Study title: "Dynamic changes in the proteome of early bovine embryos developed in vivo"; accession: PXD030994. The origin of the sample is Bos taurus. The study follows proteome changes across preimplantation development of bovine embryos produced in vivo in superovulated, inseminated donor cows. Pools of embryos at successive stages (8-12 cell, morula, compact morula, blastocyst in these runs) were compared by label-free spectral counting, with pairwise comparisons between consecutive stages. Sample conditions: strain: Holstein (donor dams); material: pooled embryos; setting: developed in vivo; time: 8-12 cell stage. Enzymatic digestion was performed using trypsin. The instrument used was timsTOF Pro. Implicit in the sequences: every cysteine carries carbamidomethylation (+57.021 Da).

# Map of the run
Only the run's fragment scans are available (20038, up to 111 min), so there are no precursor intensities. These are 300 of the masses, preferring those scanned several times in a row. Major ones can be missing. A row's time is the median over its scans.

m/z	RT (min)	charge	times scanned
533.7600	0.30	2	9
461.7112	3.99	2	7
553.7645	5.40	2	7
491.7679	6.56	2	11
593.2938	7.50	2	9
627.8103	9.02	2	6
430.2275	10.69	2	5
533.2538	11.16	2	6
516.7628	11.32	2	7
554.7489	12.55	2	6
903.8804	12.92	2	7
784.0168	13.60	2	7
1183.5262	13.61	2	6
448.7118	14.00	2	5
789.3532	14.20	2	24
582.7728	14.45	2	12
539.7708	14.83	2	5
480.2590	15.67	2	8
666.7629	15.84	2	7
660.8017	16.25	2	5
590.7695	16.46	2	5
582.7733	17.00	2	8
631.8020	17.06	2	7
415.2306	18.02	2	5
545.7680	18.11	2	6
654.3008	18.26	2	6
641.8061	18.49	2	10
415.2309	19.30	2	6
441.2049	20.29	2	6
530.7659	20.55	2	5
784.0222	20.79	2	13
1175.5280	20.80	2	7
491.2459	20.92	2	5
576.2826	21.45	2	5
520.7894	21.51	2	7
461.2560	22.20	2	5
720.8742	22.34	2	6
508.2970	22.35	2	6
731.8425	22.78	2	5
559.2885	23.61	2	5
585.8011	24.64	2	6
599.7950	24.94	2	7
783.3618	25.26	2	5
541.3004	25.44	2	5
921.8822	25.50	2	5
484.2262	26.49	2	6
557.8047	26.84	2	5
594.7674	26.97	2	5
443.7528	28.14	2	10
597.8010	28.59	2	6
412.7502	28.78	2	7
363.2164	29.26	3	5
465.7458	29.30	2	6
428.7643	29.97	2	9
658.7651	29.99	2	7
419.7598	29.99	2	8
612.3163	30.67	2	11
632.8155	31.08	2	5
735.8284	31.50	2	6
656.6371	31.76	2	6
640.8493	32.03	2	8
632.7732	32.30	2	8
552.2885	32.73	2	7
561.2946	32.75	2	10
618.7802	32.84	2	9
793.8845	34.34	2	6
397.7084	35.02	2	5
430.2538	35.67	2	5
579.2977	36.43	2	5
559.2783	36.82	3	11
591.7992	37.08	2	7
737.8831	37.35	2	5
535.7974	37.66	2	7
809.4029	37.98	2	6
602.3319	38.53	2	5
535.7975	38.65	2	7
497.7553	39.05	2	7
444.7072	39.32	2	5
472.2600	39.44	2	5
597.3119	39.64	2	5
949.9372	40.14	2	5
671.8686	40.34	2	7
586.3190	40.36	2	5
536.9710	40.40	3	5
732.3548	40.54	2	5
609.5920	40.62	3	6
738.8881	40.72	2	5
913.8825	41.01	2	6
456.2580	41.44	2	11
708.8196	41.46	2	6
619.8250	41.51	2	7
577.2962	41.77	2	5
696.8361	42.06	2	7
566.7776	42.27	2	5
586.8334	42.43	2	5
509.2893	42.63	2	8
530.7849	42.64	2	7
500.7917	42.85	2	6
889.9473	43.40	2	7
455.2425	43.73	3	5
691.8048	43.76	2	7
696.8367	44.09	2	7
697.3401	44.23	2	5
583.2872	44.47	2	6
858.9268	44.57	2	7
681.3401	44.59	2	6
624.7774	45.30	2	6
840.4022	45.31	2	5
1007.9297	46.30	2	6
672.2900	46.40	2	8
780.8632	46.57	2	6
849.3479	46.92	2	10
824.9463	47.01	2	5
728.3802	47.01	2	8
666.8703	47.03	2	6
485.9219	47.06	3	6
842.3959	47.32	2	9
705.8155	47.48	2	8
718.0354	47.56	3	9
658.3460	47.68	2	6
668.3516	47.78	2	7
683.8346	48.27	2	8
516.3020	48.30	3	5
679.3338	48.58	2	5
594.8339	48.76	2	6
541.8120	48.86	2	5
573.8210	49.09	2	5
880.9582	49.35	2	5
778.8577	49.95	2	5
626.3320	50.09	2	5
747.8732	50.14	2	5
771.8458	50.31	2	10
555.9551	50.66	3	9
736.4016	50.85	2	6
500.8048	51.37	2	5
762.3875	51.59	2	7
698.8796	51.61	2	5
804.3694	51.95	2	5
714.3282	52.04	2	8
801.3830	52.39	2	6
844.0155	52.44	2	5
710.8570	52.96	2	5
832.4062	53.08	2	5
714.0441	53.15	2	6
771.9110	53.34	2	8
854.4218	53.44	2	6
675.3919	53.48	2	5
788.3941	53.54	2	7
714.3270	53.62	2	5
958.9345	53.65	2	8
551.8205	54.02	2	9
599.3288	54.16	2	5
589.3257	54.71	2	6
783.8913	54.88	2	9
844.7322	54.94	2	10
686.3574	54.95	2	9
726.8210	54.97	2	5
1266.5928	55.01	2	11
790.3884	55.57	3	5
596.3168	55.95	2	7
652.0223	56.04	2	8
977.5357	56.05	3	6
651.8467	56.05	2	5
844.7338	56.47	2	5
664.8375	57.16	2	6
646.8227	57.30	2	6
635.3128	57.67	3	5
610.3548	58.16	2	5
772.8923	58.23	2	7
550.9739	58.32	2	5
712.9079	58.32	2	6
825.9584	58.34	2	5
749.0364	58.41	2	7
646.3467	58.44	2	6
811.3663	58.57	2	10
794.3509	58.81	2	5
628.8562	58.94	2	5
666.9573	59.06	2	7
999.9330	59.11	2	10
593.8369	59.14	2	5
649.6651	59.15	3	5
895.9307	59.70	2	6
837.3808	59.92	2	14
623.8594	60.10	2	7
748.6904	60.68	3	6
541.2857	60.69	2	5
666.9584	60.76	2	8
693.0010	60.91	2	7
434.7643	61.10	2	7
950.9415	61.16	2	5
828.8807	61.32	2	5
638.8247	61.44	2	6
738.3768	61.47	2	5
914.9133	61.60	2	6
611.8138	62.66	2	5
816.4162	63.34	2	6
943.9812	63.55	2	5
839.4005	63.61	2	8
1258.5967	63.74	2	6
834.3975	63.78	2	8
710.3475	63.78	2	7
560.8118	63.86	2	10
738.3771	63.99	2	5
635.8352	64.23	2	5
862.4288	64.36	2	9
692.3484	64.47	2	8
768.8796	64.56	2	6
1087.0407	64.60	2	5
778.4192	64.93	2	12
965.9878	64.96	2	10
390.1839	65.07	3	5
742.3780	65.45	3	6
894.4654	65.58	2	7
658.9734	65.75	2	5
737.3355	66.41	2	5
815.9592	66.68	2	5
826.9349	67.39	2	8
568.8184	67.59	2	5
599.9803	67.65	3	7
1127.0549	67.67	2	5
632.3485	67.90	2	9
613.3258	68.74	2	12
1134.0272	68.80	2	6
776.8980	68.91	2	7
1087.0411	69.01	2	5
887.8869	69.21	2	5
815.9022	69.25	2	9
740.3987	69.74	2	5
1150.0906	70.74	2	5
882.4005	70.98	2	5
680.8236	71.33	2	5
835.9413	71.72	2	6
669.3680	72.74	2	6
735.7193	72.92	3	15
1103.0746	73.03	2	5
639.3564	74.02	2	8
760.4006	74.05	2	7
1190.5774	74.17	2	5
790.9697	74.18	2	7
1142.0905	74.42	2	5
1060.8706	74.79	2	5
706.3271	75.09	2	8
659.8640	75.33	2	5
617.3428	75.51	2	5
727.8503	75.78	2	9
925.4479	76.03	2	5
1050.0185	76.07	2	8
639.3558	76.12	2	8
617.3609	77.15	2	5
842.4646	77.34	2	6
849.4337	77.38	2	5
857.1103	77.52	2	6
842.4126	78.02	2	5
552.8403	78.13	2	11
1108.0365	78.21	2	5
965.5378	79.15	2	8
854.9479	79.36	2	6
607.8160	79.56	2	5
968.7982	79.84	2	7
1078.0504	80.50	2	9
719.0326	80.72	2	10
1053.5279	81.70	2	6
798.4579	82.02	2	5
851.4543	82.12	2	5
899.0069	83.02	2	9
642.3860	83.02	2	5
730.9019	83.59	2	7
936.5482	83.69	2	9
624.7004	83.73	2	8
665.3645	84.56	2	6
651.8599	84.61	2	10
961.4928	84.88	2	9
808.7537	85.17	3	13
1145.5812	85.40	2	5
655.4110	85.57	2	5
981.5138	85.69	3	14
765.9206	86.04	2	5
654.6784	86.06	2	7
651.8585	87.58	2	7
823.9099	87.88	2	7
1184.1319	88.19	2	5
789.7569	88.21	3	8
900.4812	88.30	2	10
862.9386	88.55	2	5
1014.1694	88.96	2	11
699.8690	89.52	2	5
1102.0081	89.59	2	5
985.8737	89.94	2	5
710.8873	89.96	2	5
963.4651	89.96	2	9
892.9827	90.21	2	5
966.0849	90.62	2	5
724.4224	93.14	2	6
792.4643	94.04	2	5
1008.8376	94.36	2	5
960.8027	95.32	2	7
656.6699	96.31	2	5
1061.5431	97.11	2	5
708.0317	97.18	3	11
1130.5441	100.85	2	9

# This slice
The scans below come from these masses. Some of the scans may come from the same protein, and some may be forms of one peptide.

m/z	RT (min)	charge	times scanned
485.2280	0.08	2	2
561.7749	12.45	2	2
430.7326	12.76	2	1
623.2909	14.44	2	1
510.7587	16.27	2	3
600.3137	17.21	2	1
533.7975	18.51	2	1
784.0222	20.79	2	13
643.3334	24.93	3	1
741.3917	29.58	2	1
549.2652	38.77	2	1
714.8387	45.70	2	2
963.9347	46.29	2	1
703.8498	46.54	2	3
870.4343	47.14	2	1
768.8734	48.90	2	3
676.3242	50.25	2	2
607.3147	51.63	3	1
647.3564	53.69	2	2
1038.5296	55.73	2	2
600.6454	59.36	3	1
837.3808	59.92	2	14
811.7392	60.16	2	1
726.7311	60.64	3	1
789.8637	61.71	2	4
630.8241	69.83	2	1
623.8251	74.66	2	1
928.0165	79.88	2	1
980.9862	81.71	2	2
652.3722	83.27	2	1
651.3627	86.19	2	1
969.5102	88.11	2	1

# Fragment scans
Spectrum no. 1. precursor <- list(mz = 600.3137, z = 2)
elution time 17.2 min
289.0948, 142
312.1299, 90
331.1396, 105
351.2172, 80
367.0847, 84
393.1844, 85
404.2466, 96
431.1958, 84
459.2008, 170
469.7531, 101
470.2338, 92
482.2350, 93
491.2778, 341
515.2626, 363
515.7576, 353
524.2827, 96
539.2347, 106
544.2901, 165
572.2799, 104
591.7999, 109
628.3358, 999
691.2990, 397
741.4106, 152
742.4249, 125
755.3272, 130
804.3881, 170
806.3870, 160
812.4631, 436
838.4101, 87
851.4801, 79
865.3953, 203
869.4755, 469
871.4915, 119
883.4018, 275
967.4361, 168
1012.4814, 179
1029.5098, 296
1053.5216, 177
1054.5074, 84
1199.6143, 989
Fragment ions: int CGA (289.0948), int HSS (312.1299), b3 (331.1396), y4 (404.2466), b5 (459.2008), y5 (491.2778), y10(2+) (515.2626), a6 (544.2901), b6 (572.2799), prec-17(2+) (591.7999), y6 (628.3358), y7 (741.4106), y8 (812.4631), y9-18 (851.4801), b9-18 (865.3953), y9 (869.4755), b9 (883.4018), y10-17 (1012.4814), y10 (1029.5098), b11 (1053.5216), prec (1199.6143)
Candidate peptides:
  GLCGAIHSSVAK	0.99

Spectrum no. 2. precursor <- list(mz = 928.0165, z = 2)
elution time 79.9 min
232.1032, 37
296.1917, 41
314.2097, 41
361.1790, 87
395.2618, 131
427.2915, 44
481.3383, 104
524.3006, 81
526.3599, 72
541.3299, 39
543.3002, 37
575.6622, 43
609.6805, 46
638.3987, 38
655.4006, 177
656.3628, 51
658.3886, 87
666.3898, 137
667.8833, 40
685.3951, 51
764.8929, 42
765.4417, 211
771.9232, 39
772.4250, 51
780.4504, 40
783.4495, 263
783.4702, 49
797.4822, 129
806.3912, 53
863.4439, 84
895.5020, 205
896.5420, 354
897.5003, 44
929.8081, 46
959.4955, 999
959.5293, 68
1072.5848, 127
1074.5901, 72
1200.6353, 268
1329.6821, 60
Fragment ions: b3-18 (296.1917), b3 (314.2097), y3 (361.1790), b4-18 (395.2618), int LTVL (427.2915), b5 (526.3599), b6 (655.4006), y6 (658.3886), b7-18 (765.4417), b7 (783.4702), y9-64 (895.5020), b8 (896.5420), y9 (959.4955), y10 (1072.5848), y11 (1200.6353), y12 (1329.6821)
Candidate peptides:
  VLTVLEQIPGM[+15.9949]VVVADR	0.90

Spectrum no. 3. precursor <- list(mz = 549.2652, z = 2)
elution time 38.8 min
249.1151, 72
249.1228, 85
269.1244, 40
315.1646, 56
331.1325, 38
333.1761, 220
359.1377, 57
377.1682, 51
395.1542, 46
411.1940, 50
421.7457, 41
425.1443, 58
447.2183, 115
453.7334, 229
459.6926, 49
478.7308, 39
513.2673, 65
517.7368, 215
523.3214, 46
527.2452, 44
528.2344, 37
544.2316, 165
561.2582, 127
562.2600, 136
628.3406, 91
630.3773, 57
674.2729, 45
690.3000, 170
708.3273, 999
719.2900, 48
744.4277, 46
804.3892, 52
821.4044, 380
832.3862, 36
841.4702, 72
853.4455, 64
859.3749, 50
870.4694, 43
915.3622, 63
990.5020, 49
Fragment ions: a2 (249.1228), y3-18 (315.1646), y3 (333.1761), y4 (447.2183), y5-17 (544.2316), y5 (561.2582), y6 (708.3273), y7-17 (804.3892), y7 (821.4044)
Candidate peptides:
  EFIFNNEGK	0.99

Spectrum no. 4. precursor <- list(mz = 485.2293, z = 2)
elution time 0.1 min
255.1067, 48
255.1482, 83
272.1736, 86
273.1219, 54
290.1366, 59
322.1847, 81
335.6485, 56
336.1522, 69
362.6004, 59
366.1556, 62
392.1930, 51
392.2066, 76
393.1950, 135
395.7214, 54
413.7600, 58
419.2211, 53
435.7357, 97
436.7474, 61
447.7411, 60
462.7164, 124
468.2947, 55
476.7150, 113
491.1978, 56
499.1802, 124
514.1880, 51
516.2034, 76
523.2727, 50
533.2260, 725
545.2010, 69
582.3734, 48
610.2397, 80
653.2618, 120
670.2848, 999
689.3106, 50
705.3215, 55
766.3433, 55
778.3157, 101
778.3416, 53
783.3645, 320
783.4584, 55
Fragment ions: a2 (272.1736), y2-17 (273.1219), y5(2+) (335.6485), y6(2+) (392.1930), b3-18 (419.2211), prec-17(2+) (476.7150), y4-17 (516.2034), y4 (533.2260), y5-17 (653.2618), y5 (670.2848), y6-17 (766.3433), b6-17 (778.3157), y6 (783.3645)
Candidate peptides:
  WLHNEDR	0.90

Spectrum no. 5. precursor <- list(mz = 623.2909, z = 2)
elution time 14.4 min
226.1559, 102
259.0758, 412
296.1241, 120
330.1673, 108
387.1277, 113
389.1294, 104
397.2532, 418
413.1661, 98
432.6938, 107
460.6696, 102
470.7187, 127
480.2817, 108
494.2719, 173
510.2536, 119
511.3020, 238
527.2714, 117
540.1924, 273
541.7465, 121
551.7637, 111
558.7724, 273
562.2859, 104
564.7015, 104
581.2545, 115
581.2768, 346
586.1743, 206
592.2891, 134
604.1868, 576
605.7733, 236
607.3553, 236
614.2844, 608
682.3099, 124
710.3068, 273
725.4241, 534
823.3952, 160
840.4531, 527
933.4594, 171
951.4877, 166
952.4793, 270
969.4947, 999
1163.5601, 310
Fragment ions: b2-18 (259.0758), y3 (397.2532), y4-17 (494.2719), y4 (511.3020), y9(2+) (558.7724), b5-18 (604.1868), y5-17 (607.3553), prec-18(2+) (614.2844), y6 (725.4241), y7 (840.4531), y8-18 (951.4877), y8-17 (952.4793), y8 (969.4947)
Candidate peptides:
  EM[+15.9949]EDTLNHLK	0.99

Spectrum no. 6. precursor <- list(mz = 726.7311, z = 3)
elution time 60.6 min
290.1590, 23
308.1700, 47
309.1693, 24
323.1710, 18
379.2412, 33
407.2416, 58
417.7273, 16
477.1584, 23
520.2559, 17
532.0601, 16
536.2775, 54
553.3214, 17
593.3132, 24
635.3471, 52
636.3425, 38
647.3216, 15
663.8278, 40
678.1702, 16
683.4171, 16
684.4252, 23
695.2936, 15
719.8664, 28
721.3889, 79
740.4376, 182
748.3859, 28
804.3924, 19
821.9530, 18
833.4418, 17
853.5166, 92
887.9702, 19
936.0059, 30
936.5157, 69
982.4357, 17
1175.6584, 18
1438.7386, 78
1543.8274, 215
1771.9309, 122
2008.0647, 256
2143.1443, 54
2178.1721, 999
Fragment ions: b3-18 (290.1590), b3 (308.1700), b6-18(2+) (309.1693), a4 (379.2412), b4 (407.2416), b5 (536.2775), b6 (635.3471), y6 (683.4171), b14(2+) (719.8664), y7 (740.4376), b15(2+) (748.3859), y16(2+) (821.9530), y8 (853.5166), y18(2+) (936.0059), y11 (1175.6584), b14 (1438.7386), y15 (1543.8274), y17 (1771.9309), y19 (2008.0647), prec (2178.1721)
Candidate peptides:
  GIHVEVPAAEANHLGPLQVAR	0.90

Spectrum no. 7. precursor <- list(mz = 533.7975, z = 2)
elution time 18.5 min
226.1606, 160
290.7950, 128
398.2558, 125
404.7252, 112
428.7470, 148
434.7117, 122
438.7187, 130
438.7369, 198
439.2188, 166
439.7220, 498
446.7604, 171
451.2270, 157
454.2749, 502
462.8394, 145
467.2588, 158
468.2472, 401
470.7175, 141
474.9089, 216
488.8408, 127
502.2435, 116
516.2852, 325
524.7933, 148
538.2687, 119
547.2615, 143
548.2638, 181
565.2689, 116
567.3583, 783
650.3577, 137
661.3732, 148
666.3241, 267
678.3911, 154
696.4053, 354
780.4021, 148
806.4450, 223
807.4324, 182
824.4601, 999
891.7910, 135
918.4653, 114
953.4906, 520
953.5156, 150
Fragment ions: y4 (454.2749), y8-18(2+) (468.2472), prec-18(2+) (524.7933), y5 (567.3583), y6-18 (678.3911), y6 (696.4053), y7-18 (806.4450), y7-17 (807.4324), y7 (824.4601), y8 (953.5156)
Candidate peptides:
  LEQELGHLK	0.99

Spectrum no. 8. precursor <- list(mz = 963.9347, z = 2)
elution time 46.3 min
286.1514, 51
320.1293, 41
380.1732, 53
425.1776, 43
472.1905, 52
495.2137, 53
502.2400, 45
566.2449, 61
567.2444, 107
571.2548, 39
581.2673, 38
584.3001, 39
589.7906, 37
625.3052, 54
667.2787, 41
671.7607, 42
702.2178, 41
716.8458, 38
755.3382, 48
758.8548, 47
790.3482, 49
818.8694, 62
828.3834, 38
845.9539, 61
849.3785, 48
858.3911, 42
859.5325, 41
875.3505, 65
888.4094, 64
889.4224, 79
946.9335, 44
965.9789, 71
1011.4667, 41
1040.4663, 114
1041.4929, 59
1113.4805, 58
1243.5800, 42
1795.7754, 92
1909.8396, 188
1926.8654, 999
Fragment ions: b5-17 (425.1776), y4 (495.2137), y5 (566.2449), b7-17 (667.2787), b15(2+) (716.8458), b8 (755.3382), b16(2+) (790.3482), y9 (888.4094), y12 (1243.5800), b18 (1795.7754), prec (1926.8654)
Candidate peptides:
  NAGAQQNAHFPGPAAM[+15.9949]TDI	0.90

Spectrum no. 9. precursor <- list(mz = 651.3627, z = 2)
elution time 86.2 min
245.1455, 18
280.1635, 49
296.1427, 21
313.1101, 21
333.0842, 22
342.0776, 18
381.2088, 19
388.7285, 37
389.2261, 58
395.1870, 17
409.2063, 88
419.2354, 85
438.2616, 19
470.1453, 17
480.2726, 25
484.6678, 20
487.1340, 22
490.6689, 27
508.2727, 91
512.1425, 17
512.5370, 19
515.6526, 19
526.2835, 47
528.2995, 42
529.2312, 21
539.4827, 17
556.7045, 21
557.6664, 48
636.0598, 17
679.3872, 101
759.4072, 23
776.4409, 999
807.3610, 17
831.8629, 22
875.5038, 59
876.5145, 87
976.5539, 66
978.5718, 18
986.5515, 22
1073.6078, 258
Fragment ions: b4-18 (409.2063), y3 (419.2354), y7(2+) (438.2616), y8-17(2+) (480.2726), b5-18 (508.2727), b5 (526.2835), y9-18(2+) (528.2995), y5 (679.3872), y6-17 (759.4072), y6 (776.4409), y7 (875.5038), y8 (976.5539), y9 (1073.6078)
Candidate peptides:
  LDPTVPFLPFR	0.99

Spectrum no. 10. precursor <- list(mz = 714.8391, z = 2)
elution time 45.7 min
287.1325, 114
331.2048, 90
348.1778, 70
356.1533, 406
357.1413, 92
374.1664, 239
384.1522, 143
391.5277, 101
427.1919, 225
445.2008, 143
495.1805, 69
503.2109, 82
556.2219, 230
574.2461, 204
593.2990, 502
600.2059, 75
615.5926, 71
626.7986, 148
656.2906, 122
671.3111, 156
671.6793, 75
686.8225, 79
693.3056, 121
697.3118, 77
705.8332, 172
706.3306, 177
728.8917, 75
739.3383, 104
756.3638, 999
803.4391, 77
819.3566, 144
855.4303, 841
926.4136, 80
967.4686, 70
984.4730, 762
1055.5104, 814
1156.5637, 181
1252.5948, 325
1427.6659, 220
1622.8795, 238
Fragment ions: int NTA (287.1325), y3 (331.2048), b4-18 (356.1533), b4-17 (357.1413), b4 (374.1664), b5-18 (427.1919), b5 (445.2008), b6 (574.2461), y5 (593.2990), y11-18(2+) (626.7986), b7-17 (656.2906), prec-18(2+) (705.8332), prec-17(2+) (706.3306), y6-17 (739.3383), y6 (756.3638), b8-17 (819.3566), y7 (855.4303), y8 (984.4730), y9 (1055.5104), y10 (1156.5637), y11-18 (1252.5948)
Candidate peptides:
  ASNTAEVYFDGVR	0.99

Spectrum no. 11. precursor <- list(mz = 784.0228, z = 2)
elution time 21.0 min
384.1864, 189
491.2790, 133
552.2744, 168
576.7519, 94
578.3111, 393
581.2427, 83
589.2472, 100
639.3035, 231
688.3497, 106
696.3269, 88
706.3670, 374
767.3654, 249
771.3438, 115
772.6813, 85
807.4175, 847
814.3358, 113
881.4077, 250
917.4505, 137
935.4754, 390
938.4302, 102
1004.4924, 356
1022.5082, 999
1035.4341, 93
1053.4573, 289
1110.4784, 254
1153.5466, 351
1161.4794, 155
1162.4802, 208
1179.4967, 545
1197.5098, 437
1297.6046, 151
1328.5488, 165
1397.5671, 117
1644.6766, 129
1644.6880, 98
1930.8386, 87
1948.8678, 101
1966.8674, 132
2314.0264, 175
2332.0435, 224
Fragment ions: no assignments
Candidate peptides: no confident match

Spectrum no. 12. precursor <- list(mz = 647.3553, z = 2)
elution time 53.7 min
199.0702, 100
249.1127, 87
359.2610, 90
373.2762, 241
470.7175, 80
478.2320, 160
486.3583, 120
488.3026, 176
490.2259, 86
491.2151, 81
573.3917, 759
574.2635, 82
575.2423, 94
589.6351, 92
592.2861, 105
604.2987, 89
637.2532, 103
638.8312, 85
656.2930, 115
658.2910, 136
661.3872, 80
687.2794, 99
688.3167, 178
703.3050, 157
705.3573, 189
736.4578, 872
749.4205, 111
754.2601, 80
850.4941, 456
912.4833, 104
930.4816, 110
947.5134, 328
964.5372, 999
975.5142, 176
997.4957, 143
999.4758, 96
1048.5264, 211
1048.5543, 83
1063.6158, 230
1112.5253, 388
Fragment ions: y3 (373.2762), y4 (486.3583), y5 (573.3917), prec-17(2+) (638.8312), b6-18 (703.3050), y6 (736.4578), y7 (850.4941), y8-17 (947.5134), y8 (964.5372), y9 (1063.6158)
Candidate peptides:
  ETVNNYSLILK	0.99

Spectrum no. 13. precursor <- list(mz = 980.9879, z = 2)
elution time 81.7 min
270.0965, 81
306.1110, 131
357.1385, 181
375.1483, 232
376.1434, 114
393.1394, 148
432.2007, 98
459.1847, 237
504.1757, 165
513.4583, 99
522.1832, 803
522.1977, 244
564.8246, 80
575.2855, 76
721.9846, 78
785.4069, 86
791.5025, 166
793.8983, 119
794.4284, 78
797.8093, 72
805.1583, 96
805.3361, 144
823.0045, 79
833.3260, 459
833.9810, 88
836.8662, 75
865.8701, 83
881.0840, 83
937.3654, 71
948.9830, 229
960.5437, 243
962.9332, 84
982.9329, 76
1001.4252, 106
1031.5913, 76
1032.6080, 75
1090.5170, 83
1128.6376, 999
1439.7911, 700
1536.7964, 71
Fragment ions: int SAM[+15.9949] (306.1110), b4-18 (357.1385), b4 (375.1483), int SSAM[+15.9949] (393.1394), b5-18 (504.1757), b5 (522.1832), y10(2+) (564.8246), y14-17(2+) (785.4069), a8 (805.3361), b8 (833.3260), prec-64(2+) (948.9830), y8 (960.5437), b10 (1001.4252), y9 (1031.5913), y10 (1128.6376), y13 (1439.7911)
Candidate peptides:
  [+42.0106]-SSSAM[+15.9949]PDVPAPLTNLQFK	0.90

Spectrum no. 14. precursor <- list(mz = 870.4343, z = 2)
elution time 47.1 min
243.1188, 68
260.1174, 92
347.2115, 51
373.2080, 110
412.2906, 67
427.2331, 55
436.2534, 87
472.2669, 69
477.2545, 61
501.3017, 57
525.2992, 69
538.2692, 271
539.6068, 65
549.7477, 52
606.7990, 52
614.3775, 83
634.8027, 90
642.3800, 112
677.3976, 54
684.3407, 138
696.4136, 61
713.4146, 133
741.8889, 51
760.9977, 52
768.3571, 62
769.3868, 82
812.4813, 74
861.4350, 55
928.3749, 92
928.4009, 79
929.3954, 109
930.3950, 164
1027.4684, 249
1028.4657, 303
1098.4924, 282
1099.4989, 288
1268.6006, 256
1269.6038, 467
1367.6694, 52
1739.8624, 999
Fragment ions: b4 (373.2080), b5 (472.2669), y4 (538.2692), y9(2+) (549.7477), y11(2+) (634.8027), b7 (642.3800), y12(2+) (684.3407), b8 (713.4146), y6 (768.3571), y14(2+) (769.3868), b9 (812.4813), prec-18(2+) (861.4350), y7 (928.4009), y8 (1027.4684), y8 M+1 (1028.4657), y9 (1098.4924), y9 M+1 (1099.4989), y11 (1268.6006), y12 (1367.6694), prec (1739.8624)
Candidate peptides:
  TTGLVGLAVCETPHER	0.99

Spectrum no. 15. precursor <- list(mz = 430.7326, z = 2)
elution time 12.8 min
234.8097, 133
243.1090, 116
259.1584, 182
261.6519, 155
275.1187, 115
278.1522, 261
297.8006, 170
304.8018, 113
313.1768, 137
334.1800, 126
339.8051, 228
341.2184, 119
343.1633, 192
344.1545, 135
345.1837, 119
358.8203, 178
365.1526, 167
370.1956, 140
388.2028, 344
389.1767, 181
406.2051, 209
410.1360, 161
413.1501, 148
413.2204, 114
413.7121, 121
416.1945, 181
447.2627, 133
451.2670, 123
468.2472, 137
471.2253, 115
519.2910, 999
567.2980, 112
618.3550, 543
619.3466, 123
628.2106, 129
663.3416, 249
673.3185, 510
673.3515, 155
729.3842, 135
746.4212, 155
Fragment ions: b2 (243.1090), y2 (278.1522), int QVI (341.2184), y3-17 (389.1767), y3 (406.2051), y4 (519.2910), y5 (618.3550), y6-17 (729.3842), y6 (746.4212)
Candidate peptides:
  NQVIQMK	0.99

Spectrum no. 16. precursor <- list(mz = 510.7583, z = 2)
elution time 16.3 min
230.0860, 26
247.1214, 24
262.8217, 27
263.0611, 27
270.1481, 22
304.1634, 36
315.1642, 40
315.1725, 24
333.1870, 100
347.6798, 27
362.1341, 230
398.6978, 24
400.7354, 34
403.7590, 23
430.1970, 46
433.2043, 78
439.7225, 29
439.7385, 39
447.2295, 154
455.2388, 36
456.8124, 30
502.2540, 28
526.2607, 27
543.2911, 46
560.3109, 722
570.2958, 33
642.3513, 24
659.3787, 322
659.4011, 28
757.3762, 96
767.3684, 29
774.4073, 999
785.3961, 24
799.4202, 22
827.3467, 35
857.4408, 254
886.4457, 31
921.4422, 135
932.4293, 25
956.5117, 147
Fragment ions: int INS (315.1642), y3-18 (315.1725), y3 (333.1870), b3 (362.1341), y4 (447.2295), y5-17 (543.2911), y5 (560.3109), y6-17 (642.3513), y6 (659.3787), y7-17 (757.3762), y7 (774.4073), y8-64 (857.4408), y8 (921.4422)
Candidate peptides:
  VM[+15.9949]DVINSAR	0.99

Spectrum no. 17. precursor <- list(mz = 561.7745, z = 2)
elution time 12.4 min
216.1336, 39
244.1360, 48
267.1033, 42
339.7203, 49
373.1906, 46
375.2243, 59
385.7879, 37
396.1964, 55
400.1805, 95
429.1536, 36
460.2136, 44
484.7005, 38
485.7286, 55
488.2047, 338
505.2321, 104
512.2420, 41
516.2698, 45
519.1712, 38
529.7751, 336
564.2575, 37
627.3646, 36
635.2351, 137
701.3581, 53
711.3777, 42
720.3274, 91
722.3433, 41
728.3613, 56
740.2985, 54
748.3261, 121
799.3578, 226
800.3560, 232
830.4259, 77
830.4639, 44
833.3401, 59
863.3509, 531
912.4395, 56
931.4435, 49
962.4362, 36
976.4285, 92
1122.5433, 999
Fragment ions: b2 (244.1360), y3 (375.2243), a4 (460.2136), b4 (488.2047), prec-64(2+) (529.7751), b5 (635.2351), a6 (720.3274), b6 (748.3261), b7 (863.3509), b8 (976.4285)
Candidate peptides:
  SREDM[+15.9949]IDIK	0.99

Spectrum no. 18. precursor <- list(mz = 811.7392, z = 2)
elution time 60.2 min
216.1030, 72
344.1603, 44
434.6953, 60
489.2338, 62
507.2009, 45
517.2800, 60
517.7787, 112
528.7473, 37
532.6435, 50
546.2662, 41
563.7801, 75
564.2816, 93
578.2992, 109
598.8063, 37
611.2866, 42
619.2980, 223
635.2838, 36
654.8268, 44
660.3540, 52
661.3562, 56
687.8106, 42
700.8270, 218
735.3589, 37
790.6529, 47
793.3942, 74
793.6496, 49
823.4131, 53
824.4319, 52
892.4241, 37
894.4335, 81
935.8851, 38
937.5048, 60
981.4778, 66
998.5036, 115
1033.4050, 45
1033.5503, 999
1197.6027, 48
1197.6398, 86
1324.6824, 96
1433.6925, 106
Fragment ions: no assignments
Candidate peptides: no reliable match

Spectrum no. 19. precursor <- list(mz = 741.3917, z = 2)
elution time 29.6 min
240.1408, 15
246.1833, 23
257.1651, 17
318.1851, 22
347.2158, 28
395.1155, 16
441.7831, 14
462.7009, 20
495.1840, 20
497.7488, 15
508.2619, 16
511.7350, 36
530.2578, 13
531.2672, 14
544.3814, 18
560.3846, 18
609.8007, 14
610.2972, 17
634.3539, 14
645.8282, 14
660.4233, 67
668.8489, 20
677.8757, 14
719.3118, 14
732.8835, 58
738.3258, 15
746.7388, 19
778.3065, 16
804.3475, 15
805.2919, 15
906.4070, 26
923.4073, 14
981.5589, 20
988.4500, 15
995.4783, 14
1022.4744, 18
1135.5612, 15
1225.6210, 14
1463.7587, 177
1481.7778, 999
Fragment ions: y2 (246.1833), b2 (257.1651), b9(2+) (511.7350), b11-18(2+) (609.8007), b11-17(2+) (610.2972), y6 (660.4233), prec-17(2+) (732.8835), b7-18 (804.3475), b8 (923.4073), y9 (981.5589), b9 (1022.4744), b10 (1135.5612), y11 (1225.6210), prec (1481.7778)
Candidate peptides:
  KQDEGTYTVITVK	0.99

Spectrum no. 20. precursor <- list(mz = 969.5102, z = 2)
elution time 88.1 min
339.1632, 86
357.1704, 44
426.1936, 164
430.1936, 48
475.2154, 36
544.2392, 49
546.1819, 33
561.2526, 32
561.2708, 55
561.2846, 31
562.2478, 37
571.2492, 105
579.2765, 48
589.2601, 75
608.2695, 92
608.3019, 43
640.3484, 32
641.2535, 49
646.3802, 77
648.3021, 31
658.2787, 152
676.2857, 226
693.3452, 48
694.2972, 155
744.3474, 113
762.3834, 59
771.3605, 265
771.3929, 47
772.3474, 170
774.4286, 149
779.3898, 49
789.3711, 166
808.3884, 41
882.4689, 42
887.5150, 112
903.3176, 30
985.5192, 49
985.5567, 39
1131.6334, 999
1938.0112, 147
Fragment ions: b3-18 (339.1632), b3 (357.1704), b4-18 (426.1936), b5-18 (589.2601), y6 (646.3802), b6-18 (676.2857), b6 (694.2972), y8 (774.4286), b7-18 (789.3711), y9 (887.5150), y11 (1131.6334), prec (1938.0112)
Candidate peptides:
  ELNSYSIPFLGADVSVVK	0.90

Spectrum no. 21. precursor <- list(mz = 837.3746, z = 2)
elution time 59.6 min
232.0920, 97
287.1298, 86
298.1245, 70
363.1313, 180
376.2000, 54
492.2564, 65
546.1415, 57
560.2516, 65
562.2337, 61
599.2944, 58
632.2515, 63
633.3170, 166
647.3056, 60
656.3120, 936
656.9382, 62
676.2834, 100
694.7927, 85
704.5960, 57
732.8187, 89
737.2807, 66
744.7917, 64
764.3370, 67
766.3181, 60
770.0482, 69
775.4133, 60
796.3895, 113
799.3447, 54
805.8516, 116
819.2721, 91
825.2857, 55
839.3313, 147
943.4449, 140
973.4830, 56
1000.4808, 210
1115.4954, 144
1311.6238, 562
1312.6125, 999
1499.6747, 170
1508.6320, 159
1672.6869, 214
Fragment ions: b3 (232.0920), b4 (363.1313), y5 (633.3170), y11-18(2+) (647.3056), y11(2+) (656.3120), y7 (943.4449), y9 (1115.4954), y11 (1311.6238), y13 (1499.6747)
Candidate peptides:
  SSGMPVDGFYTEEVR	0.99

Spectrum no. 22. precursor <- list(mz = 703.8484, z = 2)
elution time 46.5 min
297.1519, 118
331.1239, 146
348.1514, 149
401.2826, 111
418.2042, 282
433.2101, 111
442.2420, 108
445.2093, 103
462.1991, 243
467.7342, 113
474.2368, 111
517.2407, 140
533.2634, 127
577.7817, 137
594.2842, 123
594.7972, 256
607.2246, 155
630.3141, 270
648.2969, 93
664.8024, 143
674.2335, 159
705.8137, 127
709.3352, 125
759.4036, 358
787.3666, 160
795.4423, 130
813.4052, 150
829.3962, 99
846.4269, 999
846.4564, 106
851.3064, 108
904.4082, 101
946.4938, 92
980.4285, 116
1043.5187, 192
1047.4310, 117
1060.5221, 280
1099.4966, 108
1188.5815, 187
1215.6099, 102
Fragment ions: int SQD (331.1239), y3 (401.2826), b4 (462.1991), y10(2+) (594.7972), y11(2+) (630.3141), b6 (648.2969), y6 (759.4036), y7-17 (829.3962), y7 (846.4269), y9 (1060.5221), y10 (1188.5815)
Candidate peptides:
  FAQDVSQDDLIR	0.99

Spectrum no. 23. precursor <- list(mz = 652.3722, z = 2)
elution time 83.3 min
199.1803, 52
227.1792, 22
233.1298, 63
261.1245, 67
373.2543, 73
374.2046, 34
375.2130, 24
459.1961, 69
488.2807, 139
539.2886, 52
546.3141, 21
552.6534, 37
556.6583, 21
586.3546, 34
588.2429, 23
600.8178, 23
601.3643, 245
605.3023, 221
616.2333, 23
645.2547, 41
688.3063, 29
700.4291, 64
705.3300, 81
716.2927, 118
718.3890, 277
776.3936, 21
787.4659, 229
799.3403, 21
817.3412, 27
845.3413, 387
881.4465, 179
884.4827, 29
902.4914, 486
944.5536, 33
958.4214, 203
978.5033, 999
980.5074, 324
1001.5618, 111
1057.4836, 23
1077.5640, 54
Fragment ions: a2 (199.1803), int PYL (374.2046), y9(2+) (539.2886), b5 (586.3546), y5 (605.3023), y6 (718.3890), y7 (881.4465), y8 (978.5033), y9 (1077.5640)
Candidate peptides:
  LLVPYLMEAVR	0.99

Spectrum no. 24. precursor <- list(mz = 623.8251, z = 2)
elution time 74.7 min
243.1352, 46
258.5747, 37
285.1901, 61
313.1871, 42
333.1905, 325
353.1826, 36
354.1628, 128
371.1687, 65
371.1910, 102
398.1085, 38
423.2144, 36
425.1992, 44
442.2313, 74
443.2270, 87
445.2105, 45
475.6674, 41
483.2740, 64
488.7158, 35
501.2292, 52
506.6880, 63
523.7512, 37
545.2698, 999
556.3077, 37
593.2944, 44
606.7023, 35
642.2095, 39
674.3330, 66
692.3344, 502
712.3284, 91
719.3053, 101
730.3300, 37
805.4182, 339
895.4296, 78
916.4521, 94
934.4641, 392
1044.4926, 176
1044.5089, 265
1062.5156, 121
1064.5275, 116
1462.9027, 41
Fragment ions: int EL (243.1352), a3 (285.1901), b3 (313.1871), y2 (333.1905), int LQE-18 (353.1826), int LQE (371.1910), b4-17 (425.1992), b4 (442.2313), y4 (545.2698), y5-18 (674.3330), y5 (692.3344), y6 (805.4182), y7-18 (916.4521), y7 (934.4641), y8-18 (1044.5089), y8 (1062.5156)
Candidate peptides:
  ALQELFPDWK	0.99

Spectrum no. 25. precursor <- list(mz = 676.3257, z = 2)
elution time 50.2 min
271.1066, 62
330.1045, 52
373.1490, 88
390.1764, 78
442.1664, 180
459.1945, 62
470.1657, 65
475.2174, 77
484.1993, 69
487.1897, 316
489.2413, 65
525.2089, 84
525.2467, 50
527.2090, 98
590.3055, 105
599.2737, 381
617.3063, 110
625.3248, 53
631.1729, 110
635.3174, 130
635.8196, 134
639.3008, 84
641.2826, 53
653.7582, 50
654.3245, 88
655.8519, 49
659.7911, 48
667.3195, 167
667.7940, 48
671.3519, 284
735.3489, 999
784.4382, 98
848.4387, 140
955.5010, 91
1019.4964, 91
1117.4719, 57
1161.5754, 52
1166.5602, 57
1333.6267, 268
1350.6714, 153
Fragment ions: b4-17 (373.1490), b4 (390.1764), b5-17 (487.1897), y4 (525.2089), b6 (617.3063), prec-18(2+) (667.3195), y6-64 (671.3519), y6 (735.3489), y7-64 (784.4382), y7 (848.4387), y9-64 (955.5010), y9 (1019.4964), b10-17 (1117.4719), y10 (1166.5602)
Candidate peptides:
  QGFGNLPICM[+15.9949]AK	0.99

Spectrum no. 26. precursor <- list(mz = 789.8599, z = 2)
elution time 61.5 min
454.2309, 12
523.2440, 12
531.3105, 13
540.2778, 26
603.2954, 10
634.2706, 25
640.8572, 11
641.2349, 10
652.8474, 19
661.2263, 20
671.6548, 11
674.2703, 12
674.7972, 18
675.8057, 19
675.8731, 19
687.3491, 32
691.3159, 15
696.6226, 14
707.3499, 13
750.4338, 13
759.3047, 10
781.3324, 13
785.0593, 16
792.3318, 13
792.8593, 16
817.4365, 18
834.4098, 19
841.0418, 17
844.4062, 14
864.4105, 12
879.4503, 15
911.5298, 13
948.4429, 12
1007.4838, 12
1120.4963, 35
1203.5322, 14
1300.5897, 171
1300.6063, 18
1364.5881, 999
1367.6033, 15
Fragment ions: y4-17 (523.2440), y4 (540.2778), y10(2+) (634.2706), y5 (687.3491), y6 (834.4098), y7 (948.4429), y9 (1120.4963), y10-64 (1203.5322), y11-64 (1300.5897), y11 (1364.5881)
Candidate peptides:
  TIPM[+15.9949]DGNFFTYTR	0.99

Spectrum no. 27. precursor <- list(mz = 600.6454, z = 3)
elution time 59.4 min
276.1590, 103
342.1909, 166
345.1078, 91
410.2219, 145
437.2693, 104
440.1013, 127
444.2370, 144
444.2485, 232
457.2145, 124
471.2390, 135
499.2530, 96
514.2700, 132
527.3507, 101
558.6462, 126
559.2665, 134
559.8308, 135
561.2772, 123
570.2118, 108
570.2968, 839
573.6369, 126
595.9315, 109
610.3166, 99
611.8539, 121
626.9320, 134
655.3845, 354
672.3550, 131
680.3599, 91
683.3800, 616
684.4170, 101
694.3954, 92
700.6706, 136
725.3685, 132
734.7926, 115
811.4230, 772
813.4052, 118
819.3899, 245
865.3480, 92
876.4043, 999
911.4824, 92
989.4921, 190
Fragment ions: y2 (276.1590), b6(2+) (342.1909), y4 (444.2485), b4 (499.2530), y5 (559.2665), b5 (570.2968), a6 (655.3845), y6 (672.3550), b6 (683.3800), b7 (811.4230), y7 (819.3899), y8 (876.4043), y9 (989.4921)
Candidate peptides:
  NRDLAIQLGM[+15.9949]LDPAEK	0.99

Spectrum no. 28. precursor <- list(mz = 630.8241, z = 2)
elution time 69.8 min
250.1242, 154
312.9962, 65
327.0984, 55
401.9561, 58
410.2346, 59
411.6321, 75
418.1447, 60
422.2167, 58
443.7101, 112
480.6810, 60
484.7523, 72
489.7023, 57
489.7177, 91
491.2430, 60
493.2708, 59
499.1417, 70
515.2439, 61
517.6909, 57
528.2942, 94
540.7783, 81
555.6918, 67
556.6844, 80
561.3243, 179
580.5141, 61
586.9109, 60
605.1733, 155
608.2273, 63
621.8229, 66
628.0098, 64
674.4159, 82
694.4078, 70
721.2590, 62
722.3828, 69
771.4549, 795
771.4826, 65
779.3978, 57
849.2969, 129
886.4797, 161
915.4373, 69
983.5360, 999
Fragment ions: y5 (561.3243), prec-18(2+) (621.8229), y6 (674.4159), y7 (771.4549), y8 (886.4797), y9 (983.5360)
Candidate peptides:
  NYPDPLSVIDK	0.99

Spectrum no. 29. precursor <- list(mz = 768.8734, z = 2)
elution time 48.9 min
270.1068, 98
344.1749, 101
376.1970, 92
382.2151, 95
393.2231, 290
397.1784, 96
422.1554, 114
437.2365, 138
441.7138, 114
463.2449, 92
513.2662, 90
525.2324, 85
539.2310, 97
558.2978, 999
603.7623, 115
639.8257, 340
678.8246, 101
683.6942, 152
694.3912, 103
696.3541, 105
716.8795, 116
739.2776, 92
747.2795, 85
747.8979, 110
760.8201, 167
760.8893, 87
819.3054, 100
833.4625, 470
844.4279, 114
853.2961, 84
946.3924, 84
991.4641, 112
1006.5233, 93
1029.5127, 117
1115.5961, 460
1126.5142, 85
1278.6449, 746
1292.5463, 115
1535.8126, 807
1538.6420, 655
Fragment ions: y3-17 (376.1970), y3 (393.2231), b3 (422.1554), y10(2+) (558.2978), y11(2+) (639.8257), y7 (833.4625), b8 (946.3924), y10 (1115.5961), b10-18 (1126.5142), y11 (1278.6449)
Candidate peptides:
  EEYPNANQVVFAR	0.90

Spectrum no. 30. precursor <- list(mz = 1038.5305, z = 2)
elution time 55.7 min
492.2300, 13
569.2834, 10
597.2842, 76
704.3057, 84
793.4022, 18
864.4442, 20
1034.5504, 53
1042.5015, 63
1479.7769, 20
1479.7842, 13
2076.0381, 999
Fragment ions: y4 (492.2300), b5 (597.2842), y6 (704.3057), b7 (793.4022), b8 (864.4442), b10 (1034.5504), y10 (1042.5015), y15 (1479.7769), prec (2076.0381)
Candidate peptides:
  IPEEQPVAAVPAAVPDEESK	0.90

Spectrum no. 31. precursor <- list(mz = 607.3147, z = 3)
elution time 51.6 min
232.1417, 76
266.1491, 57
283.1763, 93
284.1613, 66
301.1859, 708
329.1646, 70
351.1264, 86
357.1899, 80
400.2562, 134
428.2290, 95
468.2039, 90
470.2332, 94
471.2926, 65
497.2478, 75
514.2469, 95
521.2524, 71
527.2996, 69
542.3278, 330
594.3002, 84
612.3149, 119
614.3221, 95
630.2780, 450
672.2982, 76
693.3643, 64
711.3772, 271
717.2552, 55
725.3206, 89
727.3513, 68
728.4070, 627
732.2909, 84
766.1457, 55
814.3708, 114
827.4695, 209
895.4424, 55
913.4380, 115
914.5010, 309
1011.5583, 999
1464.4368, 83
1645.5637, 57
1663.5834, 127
Fragment ions: no assignments
Candidate peptides: no confident match

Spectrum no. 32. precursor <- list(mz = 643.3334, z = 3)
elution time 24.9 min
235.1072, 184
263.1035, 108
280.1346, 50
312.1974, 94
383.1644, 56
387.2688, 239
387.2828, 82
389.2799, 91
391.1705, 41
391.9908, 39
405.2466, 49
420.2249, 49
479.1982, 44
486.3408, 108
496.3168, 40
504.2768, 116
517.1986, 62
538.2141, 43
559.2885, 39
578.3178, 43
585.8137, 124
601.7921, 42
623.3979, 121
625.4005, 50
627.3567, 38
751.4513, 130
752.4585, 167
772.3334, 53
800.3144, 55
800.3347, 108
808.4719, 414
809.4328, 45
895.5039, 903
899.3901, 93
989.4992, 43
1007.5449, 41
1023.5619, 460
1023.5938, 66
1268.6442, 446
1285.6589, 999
Fragment ions: no assignments
Candidate peptides: unidentified

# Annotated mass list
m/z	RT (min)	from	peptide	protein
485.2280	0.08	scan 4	WLHNEDR	TALDO1
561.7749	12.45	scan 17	SREDM[+15.9949]IDIK	RAB6A
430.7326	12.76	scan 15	NQVIQMK	MTHFD1
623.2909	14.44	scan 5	EM[+15.9949]EDTLNHLK	IGFBP3
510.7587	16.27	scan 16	VM[+15.9949]DVINSAR	PGS1
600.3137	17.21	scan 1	GLCGAIHSSVAK	ATP5F1C
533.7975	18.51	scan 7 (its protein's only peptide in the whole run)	LEQELGHLK	SUN1 (rests on one peptide)
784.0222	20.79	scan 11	unknown	-
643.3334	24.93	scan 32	unknown	-
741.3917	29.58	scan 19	KQDEGTYTVITVK	Ig-like domain-containing protein (A0A3Q1N5Z4)
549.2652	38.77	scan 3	EFIFNNEGK	FMNL2
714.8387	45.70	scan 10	ASNTAEVYFDGVR	ACADVL
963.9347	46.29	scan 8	NAGAQQNAHFPGPAAM[+15.9949]TDI	EPB41L5
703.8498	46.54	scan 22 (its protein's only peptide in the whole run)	FAQDVSQDDLIR	SNF8 (rests on one peptide)
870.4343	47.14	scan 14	TTGLVGLAVCETPHER	NDUFA5
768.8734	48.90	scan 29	EEYPNANQVVFAR	ERP44
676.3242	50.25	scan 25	QGFGNLPICM[+15.9949]AK	MTHFD1
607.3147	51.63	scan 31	unknown	-
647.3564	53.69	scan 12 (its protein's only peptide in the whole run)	ETVNNYSLILK	C1H3orf33 (rests on one peptide)
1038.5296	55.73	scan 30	IPEEQPVAAVPAAVPDEESK	TMX2
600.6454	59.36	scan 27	NRDLAIQLGM[+15.9949]LDPAEK	PRDX6
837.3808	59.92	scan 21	SSGMPVDGFYTEEVR	NTPCR
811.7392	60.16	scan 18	unknown	-
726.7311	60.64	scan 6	GIHVEVPAAEANHLGPLQVAR	ETFB
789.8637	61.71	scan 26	TIPM[+15.9949]DGNFFTYTR	ALDH1A1
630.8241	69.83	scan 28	NYPDPLSVIDK	IARS1
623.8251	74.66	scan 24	ALQELFPDWK	ETFDH
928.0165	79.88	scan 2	VLTVLEQIPGM[+15.9949]VVVADR	PLBD2
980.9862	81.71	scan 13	[+42.0106]-SSSAM[+15.9949]PDVPAPLTNLQFK	ALDH1A1
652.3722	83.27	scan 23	LLVPYLMEAVR	HADH
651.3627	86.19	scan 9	LDPTVPFLPFR	Fatty-acid amide hydrolase 1 (A0AAA9TE34)
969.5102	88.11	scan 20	ELNSYSIPFLGADVSVVK	SCCPDH

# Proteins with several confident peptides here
- Scans 13 and 26: 2 peptides of Aldehyde dehydrogenase 1A1 (ALDH1A1, P48644). These scans cover residues 2-19 and 144-156 of its 501 residues.
- Scans 15 and 25: 2 peptides of C-1-tetrahydrofolate synthase, cytoplasmic (MTHFD1, A4FUD0). These scans cover residues 22-28 and 855-866 of its 935 residues.